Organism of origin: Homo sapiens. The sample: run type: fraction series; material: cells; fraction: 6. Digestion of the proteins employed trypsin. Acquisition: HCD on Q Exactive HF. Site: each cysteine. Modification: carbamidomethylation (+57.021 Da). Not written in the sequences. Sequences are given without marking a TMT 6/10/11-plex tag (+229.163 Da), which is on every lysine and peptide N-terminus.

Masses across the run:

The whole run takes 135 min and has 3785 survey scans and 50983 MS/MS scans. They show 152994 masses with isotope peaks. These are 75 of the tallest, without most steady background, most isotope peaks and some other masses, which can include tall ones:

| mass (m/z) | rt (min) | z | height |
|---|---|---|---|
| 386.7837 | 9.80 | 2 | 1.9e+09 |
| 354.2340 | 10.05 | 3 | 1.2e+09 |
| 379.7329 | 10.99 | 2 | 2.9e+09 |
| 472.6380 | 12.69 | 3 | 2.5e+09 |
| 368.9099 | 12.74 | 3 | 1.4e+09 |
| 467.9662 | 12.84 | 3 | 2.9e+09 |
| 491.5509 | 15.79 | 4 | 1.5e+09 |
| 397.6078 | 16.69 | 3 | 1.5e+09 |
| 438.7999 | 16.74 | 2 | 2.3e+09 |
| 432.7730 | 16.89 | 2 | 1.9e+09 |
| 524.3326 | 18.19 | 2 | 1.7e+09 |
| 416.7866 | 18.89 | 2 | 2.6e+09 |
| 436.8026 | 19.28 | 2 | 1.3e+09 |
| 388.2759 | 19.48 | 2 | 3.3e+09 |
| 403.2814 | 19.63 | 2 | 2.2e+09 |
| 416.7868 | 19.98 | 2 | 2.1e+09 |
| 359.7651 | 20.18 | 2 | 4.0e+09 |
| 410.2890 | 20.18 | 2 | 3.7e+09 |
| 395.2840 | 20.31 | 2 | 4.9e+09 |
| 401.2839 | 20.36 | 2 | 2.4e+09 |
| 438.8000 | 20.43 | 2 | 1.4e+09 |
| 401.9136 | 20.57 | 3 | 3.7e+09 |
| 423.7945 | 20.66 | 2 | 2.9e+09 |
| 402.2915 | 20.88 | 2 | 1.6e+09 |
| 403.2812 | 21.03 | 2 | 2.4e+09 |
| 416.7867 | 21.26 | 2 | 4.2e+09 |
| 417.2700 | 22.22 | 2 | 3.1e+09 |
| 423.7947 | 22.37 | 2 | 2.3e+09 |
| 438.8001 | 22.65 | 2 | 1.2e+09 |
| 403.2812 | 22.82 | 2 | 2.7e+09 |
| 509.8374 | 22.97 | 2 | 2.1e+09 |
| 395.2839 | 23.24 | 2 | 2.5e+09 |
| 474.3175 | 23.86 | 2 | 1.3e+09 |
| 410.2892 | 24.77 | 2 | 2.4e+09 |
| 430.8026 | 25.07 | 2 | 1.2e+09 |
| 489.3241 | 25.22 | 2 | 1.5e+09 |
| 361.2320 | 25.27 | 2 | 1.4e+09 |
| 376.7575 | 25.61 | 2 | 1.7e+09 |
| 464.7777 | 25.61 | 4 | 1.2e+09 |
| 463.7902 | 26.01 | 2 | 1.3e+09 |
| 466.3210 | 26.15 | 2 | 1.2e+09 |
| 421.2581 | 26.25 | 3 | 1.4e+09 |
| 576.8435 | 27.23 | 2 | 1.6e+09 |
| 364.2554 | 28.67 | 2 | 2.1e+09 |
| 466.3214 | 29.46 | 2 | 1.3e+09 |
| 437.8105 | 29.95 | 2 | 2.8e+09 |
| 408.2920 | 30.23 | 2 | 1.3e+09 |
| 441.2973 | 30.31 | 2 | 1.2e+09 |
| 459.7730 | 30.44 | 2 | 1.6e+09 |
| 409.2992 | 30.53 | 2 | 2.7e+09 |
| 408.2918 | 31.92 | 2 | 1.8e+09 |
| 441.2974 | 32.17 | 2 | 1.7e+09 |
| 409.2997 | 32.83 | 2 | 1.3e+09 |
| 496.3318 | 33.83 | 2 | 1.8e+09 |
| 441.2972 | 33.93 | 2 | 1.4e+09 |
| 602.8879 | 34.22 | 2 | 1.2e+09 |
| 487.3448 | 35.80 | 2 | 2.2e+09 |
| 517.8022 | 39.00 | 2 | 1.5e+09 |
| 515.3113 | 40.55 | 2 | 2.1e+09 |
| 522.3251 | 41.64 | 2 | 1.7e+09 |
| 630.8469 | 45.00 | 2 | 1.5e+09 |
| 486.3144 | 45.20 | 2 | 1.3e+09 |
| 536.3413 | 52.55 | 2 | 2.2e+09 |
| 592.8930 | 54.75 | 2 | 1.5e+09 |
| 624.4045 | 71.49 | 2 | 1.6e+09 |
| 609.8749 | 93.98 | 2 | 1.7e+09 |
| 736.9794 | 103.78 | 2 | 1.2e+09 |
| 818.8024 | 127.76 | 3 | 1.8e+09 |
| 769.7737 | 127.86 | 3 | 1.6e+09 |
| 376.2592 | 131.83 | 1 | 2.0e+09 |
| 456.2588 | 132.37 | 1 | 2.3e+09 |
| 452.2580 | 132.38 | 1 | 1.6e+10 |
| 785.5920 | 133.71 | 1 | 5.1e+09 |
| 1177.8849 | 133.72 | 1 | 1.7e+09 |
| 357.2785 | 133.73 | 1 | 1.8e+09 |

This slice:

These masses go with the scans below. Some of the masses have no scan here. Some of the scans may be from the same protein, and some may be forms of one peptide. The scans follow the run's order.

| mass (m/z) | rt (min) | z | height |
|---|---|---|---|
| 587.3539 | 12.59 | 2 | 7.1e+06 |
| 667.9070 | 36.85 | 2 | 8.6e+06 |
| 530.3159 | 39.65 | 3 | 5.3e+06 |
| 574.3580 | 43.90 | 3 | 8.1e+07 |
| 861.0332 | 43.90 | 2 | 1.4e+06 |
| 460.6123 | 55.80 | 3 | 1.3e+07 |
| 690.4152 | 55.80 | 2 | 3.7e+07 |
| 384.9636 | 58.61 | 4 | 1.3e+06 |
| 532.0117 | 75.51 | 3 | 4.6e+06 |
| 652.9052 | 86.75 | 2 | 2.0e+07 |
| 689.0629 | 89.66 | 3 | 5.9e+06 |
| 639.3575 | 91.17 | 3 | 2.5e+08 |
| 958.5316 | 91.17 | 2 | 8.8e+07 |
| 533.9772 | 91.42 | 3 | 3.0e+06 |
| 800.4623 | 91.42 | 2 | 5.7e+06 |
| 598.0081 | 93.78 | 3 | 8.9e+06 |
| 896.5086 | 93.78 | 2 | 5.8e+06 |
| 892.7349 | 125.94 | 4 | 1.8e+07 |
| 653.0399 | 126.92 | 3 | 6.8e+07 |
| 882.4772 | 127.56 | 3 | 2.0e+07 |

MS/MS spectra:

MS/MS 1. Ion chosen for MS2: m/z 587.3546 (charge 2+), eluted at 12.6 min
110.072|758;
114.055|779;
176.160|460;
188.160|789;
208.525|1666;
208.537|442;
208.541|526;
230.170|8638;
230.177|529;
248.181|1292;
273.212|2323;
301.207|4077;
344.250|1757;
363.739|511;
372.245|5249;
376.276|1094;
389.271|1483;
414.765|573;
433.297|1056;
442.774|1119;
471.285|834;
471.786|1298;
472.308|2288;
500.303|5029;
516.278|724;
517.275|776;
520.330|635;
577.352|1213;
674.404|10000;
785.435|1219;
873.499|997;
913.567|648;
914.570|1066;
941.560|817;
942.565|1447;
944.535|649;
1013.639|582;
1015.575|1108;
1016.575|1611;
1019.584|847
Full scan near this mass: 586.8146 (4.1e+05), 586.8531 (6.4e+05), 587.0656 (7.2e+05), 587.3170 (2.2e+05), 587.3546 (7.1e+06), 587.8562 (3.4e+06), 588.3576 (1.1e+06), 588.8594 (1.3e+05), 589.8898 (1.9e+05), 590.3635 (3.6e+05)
Fragment matches: 376.276 (y1); 433.297 (y2); 520.330 (y3); 577.352 (y4); 674.404 (y5); 873.499 (y7); 301.207 (b1); 372.245 (b2); 500.303 (b3); 785.435 (y6-NH3); 273.212 (a1); 344.250 (a2); 472.308 (a3); 230.170 (whole tag)
Sequence: AAQPGSGK
Assignment confidence: confident, 99%

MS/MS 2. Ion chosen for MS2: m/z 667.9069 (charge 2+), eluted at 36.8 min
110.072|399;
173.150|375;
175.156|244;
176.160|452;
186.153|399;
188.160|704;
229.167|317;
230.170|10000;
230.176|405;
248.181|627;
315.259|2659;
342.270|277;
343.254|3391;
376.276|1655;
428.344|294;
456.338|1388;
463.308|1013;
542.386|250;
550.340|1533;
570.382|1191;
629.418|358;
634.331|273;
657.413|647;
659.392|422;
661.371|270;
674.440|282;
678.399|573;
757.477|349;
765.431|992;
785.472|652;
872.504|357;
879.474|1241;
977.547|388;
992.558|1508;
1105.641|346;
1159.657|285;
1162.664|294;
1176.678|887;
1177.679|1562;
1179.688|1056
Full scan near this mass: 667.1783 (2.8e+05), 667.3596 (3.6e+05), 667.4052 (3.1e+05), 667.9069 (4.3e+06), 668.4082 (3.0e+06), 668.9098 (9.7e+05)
Fragment matches: 376.276 (y1); 463.308 (y2); 550.340 (y3); 678.399 (y4); 765.431 (y5); 879.474 (y6); 992.558 (y7); 343.254 (b1); 456.338 (b2); 570.382 (b3); 657.413 (b4); 785.472 (b5); 872.504 (b6); 661.371 (y4-NH3); 315.259 (a1); 428.344 (a2); 542.386 (a3); 629.418 (a4); 757.477 (a5); 659.392 (precursor-NH3^2); 230.170 (whole tag)
Sequence: ILNSQSSK
Assignment confidence: confident, 99%

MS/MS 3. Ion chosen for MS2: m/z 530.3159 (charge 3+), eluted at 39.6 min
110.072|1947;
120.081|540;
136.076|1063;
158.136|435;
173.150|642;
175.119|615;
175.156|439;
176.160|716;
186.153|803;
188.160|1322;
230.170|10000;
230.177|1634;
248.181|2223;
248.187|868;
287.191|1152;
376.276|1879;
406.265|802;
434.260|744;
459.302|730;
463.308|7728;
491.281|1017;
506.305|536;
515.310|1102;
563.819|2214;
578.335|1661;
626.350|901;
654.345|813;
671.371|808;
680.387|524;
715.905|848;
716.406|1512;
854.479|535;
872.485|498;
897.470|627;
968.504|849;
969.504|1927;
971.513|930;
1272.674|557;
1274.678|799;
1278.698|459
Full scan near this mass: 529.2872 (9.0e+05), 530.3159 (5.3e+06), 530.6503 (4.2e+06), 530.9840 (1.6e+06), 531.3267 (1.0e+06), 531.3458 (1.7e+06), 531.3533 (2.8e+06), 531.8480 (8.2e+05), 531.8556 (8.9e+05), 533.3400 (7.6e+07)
Fragment matches: 376.276 (y1); 463.308 (y2); 578.335 (y3); 287.191 (b1); 434.260 (b2); 491.281 (b3); 654.345 (b4); 506.305 (b5^2); 563.819 (b6^2); 406.265 (a2); 626.350 (a4); 120.081 (imm F); 136.076 (imm Y); 230.170 (whole tag)
Sequence: GFGYKN(deam)SK
Assignment confidence: confident, 99%

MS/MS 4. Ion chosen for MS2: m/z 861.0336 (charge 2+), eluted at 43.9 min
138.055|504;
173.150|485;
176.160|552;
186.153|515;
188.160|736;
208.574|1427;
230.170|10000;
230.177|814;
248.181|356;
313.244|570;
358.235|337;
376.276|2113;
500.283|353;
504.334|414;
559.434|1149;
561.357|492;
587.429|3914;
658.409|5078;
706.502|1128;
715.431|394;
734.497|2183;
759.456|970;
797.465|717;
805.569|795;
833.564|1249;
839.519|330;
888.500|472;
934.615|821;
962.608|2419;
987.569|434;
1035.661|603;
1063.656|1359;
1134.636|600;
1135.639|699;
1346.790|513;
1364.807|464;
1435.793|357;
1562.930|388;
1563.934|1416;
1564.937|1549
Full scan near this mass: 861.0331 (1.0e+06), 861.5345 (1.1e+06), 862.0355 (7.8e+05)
Fragment matches: 376.276 (y1); 504.334 (y2); 561.357 (y3); 658.409 (y4); 759.456 (y5); 888.500 (y6); 987.569 (y7); 1134.636 (y8); 587.429 (b1); 734.497 (b2); 833.564 (b3); 962.608 (b4); 1063.656 (b5); 559.434 (a1); 706.502 (a2); 805.569 (a3); 934.615 (a4); 1035.661 (a5); 230.170 (whole tag); 1135.639 (y8 13C)
Sequence: KFVETPGQK
Assignment confidence: confident, 99%

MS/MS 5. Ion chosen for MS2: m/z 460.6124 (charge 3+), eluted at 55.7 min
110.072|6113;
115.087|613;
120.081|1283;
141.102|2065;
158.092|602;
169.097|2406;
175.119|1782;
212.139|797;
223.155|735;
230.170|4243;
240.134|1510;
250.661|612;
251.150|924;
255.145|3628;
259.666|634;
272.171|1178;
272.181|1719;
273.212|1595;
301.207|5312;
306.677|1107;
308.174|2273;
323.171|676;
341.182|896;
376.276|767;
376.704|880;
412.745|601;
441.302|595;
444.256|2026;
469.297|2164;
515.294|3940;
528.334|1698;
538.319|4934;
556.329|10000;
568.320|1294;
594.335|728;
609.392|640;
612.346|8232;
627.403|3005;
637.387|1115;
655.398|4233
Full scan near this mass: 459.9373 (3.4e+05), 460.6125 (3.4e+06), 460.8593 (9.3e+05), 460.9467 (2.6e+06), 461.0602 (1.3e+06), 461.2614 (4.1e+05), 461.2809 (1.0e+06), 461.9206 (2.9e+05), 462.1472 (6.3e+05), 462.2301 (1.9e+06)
Fragment matches: 175.119 (y1); 272.171 (y2); 444.256 (y4); 515.294 (y5); 612.346 (y6); 306.677 (y6^2); 301.207 (b1); 469.297 (b3); 556.329 (b4); 655.398 (b5); 158.092 (y1-NH3); 255.145 (y2-NH3); 594.335 (y6-H2O); 538.319 (b4-H2O); 637.387 (b5-H2O); 273.212 (a1); 441.302 (a3); 528.334 (a4); 627.403 (a5); 141.102 (PA-CO internal); 169.097 (PA internal); 240.134 (PAA internal); 341.182 (PAAT internal); 230.170 (whole tag)
Sequence: APASVLPAATPR
Assignment confidence: confident, 99%

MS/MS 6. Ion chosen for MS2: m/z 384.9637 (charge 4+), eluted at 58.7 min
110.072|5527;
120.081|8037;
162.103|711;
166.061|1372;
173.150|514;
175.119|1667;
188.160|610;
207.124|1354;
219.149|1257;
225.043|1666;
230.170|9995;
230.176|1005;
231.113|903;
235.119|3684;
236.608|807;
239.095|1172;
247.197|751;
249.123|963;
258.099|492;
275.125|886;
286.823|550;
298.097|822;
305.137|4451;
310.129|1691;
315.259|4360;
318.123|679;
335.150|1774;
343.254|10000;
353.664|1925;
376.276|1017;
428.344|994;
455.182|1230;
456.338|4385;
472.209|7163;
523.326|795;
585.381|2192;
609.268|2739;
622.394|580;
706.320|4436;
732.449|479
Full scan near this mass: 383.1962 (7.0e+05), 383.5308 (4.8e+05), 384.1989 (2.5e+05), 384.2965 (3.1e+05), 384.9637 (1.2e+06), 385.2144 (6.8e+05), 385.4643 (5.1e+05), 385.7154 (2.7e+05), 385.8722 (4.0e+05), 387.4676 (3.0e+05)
Fragment matches: 175.119 (y1); 335.150 (y2); 472.209 (y3); 236.608 (y3^2); 609.268 (y4); 305.137 (y4^2); 706.320 (y5); 353.664 (y5^2); 343.254 (b1); 456.338 (b2); 585.381 (b3); 732.449 (b4); 318.123 (y2-NH3); 455.182 (y3-NH3); 315.259 (a1); 428.344 (a2); 207.124 (PH-CO internal); 235.119 (PH internal); 275.125 (HH internal); 298.097 (HC internal); 110.072 (imm H); 120.081 (imm F); 230.170 (whole tag)
Sequence: LLEFVPHHCR
Assignment confidence: confident, 99%

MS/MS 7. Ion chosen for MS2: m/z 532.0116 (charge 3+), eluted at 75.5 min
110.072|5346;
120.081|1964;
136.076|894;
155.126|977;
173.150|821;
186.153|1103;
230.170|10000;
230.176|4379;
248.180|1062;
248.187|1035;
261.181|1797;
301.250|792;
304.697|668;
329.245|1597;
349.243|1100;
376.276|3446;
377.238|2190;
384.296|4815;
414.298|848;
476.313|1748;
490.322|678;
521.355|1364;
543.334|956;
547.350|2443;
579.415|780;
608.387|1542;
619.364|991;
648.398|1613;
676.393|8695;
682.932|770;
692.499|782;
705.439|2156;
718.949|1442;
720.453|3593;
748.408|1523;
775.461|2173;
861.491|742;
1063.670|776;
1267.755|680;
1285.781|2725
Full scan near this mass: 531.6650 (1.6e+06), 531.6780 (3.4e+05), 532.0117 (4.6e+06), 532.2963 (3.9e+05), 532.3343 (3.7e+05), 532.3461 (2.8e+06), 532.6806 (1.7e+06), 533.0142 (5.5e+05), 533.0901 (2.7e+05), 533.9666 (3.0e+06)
Fragment matches: 376.276 (y1); 377.238 (b1); 490.322 (b2); 619.364 (b3); 748.408 (b4); 861.491 (b5); 349.243 (a1); 120.081 (imm F); 230.170 (whole tag)
Sequence: FIEELKK
Assignment confidence: tentative, 50%
Lower-ranked matches: FLEELKK [tentative, 50%]

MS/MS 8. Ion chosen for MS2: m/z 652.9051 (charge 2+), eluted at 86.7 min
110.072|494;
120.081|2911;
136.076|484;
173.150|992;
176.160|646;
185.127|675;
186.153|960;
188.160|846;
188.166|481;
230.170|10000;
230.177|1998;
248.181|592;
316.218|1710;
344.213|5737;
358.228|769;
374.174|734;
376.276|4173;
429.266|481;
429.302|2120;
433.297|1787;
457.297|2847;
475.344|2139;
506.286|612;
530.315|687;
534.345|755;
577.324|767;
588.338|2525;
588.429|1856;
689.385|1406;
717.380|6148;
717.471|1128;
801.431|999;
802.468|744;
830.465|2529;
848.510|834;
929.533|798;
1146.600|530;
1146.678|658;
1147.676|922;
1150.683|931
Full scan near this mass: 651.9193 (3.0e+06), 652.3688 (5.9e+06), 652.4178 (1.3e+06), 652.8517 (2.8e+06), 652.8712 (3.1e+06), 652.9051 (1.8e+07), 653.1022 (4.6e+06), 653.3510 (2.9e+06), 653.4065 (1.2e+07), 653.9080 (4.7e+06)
Fragment matches: 376.276 (y1); 475.344 (y2); 588.429 (y3); 717.471 (y4); 848.510 (y5); 344.213 (b1); 457.297 (b2); 588.338 (b3); 717.380 (b4); 830.465 (b5); 929.533 (b6); 316.218 (a1); 429.302 (a2); 689.385 (a4); 802.468 (a5); 374.174 (LME internal); 230.170 (whole tag)
Sequence: NLMEIVK
Assignment confidence: confident, 99%

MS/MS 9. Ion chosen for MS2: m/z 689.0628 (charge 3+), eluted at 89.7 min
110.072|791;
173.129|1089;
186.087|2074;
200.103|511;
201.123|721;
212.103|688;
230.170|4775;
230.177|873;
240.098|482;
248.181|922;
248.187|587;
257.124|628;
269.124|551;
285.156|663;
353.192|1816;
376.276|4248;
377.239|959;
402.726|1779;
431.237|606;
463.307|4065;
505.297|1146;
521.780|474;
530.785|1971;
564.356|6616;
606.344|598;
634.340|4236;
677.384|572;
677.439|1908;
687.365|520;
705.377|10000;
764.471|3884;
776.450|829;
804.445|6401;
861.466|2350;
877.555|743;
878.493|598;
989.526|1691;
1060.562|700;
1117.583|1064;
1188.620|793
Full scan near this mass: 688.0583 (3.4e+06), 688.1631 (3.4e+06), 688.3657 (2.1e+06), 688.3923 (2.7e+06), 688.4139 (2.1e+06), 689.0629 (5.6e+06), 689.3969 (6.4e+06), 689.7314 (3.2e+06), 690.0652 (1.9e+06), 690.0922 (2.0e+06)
Fragment matches: 376.276 (y1); 463.307 (y2); 564.356 (y3); 677.439 (y4); 764.471 (y5); 877.555 (y6); 377.239 (b1); 505.297 (b2); 634.340 (b3); 705.377 (b4); 804.445 (b5); 861.466 (b6); 989.526 (b7); 1060.562 (b8); 1117.583 (b9); 1188.620 (b10); 687.365 (b4-H2O); 606.344 (a3); 677.384 (a4); 776.450 (a5); 173.129 (IS-CO internal); 186.087 (GQ internal); 200.103 (QA internal); 201.123 (IS internal); 257.124 (GQA internal); 285.156 (VGQ internal); 230.170 (whole tag)
Sequence: FQEAVGQAGAISITSK
Assignment confidence: confident, 99%

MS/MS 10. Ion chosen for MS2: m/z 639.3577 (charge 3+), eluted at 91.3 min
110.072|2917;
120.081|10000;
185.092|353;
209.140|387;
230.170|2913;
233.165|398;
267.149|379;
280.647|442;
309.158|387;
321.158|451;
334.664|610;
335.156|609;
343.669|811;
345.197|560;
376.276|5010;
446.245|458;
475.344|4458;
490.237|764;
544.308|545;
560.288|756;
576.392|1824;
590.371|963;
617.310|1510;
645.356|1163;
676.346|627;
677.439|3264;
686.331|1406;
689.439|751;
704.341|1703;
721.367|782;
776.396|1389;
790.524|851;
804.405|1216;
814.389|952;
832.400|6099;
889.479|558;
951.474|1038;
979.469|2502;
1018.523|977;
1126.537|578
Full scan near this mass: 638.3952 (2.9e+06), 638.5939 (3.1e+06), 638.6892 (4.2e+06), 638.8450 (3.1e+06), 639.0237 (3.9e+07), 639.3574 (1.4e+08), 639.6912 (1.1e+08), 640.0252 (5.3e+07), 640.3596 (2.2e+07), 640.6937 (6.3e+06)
Fragment matches: 376.276 (y1); 475.344 (y2); 576.392 (y3); 677.439 (y4); 790.524 (y5); 345.197 (b1); 446.245 (b2); 560.288 (b3); 617.310 (b4); 704.341 (b5); 832.400 (b6); 979.469 (b7); 1126.537 (b8); 686.331 (b5-H2O); 814.389 (b6-H2O); 676.346 (a5); 804.405 (a6); 951.474 (a7); 120.081 (imm F); 230.170 (whole tag)
Sequence: DTNGSQFFITTVK
Assignment confidence: confident, 99%

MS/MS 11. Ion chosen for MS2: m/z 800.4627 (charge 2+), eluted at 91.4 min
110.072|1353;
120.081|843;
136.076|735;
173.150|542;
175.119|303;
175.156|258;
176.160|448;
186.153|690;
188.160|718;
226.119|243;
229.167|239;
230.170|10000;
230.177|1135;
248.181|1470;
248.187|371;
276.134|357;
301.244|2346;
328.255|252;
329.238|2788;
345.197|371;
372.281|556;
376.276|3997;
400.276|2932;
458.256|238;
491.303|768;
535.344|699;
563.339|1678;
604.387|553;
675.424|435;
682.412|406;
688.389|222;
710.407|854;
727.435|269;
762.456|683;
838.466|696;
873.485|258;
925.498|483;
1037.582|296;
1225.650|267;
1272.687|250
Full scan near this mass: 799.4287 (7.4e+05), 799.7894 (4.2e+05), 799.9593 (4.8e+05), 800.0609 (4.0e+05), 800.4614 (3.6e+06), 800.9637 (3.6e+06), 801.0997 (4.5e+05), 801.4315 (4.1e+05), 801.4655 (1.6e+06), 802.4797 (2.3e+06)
Fragment matches: 376.276 (y1); 491.303 (y2); 604.387 (y3); 675.424 (y4); 762.456 (y5); 1037.582 (y7); 329.238 (b1); 400.276 (b2); 563.339 (b3); 710.407 (b4); 838.466 (b5); 925.498 (b6); 873.485 (y6-NH3); 301.244 (a1); 372.281 (a2); 535.344 (a3); 682.412 (a4); 276.134 (FQ internal); 120.081 (imm F); 136.076 (imm Y); 230.170 (whole tag)
Sequence: VAYFQSALDK
Assignment confidence: confident, 99%

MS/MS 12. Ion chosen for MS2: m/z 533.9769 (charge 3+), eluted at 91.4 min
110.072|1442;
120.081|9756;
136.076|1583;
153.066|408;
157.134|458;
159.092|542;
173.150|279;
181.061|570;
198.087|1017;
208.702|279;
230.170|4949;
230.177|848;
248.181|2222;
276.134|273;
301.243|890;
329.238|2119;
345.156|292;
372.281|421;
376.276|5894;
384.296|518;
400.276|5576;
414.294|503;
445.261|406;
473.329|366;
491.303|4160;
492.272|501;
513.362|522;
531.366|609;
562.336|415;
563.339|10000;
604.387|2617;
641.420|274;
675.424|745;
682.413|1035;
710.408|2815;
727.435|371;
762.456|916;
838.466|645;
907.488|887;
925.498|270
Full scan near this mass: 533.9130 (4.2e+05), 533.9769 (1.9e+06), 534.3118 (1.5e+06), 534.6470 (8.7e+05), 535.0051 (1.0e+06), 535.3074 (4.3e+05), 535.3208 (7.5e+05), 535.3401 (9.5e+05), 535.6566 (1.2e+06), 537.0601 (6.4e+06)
Same neutral mass as scan 11, at another charge and at about the same time. Shared peaks include that scan's b4, b5, b6, y1, y2, y3, y4 and y5.
Fragment matches: 376.276 (y1); 491.303 (y2); 604.387 (y3); 675.424 (y4); 762.456 (y5); 329.238 (b1); 400.276 (b2); 563.339 (b3); 710.408 (b4); 838.466 (b5); 925.498 (b6); 907.488 (b6-H2O); 301.243 (a1); 372.281 (a2); 682.413 (a4); 276.134 (FQ internal); 120.081 (imm F); 136.076 (imm Y); 230.170 (whole tag)
Sequence: VAYFQSALDK
Assignment confidence: confident, 99%

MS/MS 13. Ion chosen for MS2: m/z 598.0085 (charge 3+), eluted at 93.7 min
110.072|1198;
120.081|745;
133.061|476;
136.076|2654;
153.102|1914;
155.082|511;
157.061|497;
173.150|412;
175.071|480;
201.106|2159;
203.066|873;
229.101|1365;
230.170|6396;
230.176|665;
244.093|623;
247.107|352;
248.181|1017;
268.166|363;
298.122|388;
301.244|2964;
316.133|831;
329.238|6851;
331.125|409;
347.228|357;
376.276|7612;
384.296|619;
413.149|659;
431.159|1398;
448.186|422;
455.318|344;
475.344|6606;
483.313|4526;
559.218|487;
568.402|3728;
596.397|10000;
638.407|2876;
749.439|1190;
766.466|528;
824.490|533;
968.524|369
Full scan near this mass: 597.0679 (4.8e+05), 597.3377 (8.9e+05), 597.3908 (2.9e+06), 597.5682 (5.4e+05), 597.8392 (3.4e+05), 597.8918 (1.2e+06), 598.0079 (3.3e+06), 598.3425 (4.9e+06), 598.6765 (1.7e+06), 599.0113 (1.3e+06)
Fragment matches: 376.276 (y1); 475.344 (y2); 638.407 (y3); 766.466 (y4); 968.524 (y6); 329.238 (b1); 483.313 (b3); 596.397 (b4); 824.490 (b6); 749.439 (y4-NH3); 301.244 (a1); 455.318 (a3); 568.402 (a4); 155.082 (PG internal); 175.071 (SD-CO internal); 201.106 (PM-CO internal); 203.066 (SD internal); 229.101 (PM internal); 244.093 (DQ internal); 268.166 (PGL internal); 298.122 (PMS-H2O internal); 316.133 (PMS internal); 331.125 (SDQ internal); 431.159 (PMSD internal); 559.218 (PMSDQ internal); 136.076 (imm Y); 230.170 (whole tag)
Sequence: VPGLPMSDQYVK
Assignment confidence: confident, 99%

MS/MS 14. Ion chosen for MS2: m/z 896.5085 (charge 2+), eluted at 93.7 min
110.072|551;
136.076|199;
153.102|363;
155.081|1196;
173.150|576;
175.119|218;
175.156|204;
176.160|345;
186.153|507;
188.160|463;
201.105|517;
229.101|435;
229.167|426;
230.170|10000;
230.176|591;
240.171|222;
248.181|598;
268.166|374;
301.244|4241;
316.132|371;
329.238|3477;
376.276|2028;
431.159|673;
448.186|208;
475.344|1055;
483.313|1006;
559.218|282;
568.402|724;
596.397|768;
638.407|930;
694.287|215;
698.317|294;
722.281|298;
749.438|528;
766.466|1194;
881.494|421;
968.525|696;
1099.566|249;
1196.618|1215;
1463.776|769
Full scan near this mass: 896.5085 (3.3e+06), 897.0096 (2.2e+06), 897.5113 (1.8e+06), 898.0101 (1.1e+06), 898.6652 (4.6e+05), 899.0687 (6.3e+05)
Same neutral mass as scan 13, in a different charge state and at about the same time. The peaks in common include that scan's b1, b3, b4, y1, y2, y3, y4 and y6.
Fragment matches: 376.276 (y1); 475.344 (y2); 638.407 (y3); 766.466 (y4); 881.494 (y5); 968.525 (y6); 1099.566 (y7); 1196.618 (y8); 1463.776 (y11); 329.238 (b1); 483.313 (b3); 596.397 (b4); 749.438 (y4-NH3); 301.244 (a1); 568.402 (a4); 155.081 (PG internal); 201.105 (PM-CO internal); 229.101 (PM internal); 268.166 (PGL internal); 316.132 (PMS internal); 431.159 (PMSD internal); 559.218 (PMSDQ internal); 722.281 (PMSDQY internal); 136.076 (imm Y); 230.170 (whole tag)
Sequence: VPGLPMSDQYVK
Assignment confidence: confident, 99%

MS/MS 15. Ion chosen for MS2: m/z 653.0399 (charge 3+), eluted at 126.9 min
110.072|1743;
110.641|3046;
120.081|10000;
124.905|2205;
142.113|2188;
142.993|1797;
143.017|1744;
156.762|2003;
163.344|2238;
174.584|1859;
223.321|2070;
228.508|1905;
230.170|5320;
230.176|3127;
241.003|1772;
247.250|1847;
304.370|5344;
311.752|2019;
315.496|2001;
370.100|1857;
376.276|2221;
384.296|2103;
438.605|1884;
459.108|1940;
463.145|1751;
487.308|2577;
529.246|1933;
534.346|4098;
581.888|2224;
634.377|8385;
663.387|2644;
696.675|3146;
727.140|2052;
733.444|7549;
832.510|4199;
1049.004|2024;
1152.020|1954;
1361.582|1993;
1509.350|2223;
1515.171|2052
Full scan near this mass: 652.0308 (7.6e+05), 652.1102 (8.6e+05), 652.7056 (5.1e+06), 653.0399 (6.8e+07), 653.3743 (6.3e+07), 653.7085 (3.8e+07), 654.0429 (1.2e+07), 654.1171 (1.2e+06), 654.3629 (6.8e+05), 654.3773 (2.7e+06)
Fragment matches: 376.276 (y1); 534.346 (y3); 663.387 (y4); 487.308 (b3); 634.377 (b4); 733.444 (b5); 832.510 (b6); 120.081 (imm F); 230.170 (whole tag)
Sequence: GSIFVVFDSIESAK
Assignment confidence: fairly confident, 95%

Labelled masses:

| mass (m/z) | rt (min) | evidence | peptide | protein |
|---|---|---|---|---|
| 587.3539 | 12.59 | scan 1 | AAQPGSGK | SSB |
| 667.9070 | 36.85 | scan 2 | ILNSQSSK | COG2 |
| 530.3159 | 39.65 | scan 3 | GFGYKN(deam)SK | PPIB |
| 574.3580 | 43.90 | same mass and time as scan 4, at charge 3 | KFVETPGQK | SSB |
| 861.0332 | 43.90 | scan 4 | KFVETPGQK | SSB |
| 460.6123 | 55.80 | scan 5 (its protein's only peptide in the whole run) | APASVLPAATPR | PRKAR2A (rests on one peptide) |
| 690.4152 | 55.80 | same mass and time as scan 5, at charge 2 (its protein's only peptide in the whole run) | APASVLPAATPR | PRKAR2A (rests on one peptide) |
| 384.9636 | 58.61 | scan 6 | LLEFVPHHCR | COG2 |
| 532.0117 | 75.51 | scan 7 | FIEELKK (I or L uncertain) | PTP4A1 (or a close relative) |
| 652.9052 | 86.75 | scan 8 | NLMEIVK | AP3D1 |
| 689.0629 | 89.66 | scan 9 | FQEAVGQAGAISITSK | PTPN23 |
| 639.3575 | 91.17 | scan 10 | DTNGSQFFITTVK | PPIB |
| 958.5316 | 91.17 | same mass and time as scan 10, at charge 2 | DTNGSQFFITTVK | PPIB |
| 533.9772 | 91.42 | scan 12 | VAYFQSALDK | PTPN23 |
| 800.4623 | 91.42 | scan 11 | VAYFQSALDK | PTPN23 |
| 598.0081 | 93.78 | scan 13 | VPGLPMSDQYVK | AP3D1 |
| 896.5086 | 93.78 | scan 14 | VPGLPMSDQYVK | AP3D1 |
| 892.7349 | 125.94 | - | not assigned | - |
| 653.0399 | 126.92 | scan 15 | GSIFVVFDSIESAK | SSB |
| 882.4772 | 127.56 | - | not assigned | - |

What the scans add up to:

- Scans 1, 4 and 15: 3 peptides of Lupus La protein (SSB, P05455). These scans cover residues 152-174 and 345-352 of its 408 residues.
- Scans 2 and 6: 2 peptides of Conserved oligomeric Golgi complex subunit 2 (COG2, Q14746). These scans cover residues 146-153 and 279-288 of its 738 residues.
- Scans 3 and 10: 2 peptides of Peptidyl-prolyl cis-trans isomerase B (PPIB, P23284). These scans cover residues 85-92 and 146-158 of its 216 residues.
- Scans 8, 13 and 14: 2 peptides of AP-3 complex subunit delta-1 (AP3D1, O14617). These scans cover residues 372-378 and 715-726 of its 1153 residues.
- Scans 9, 11 and 12: 2 peptides of Tyrosine-protein phosphatase non-receptor type 23 (PTPN23, Q9H3S7). These scans cover residues 270-279 and 473-488 of its 1636 residues.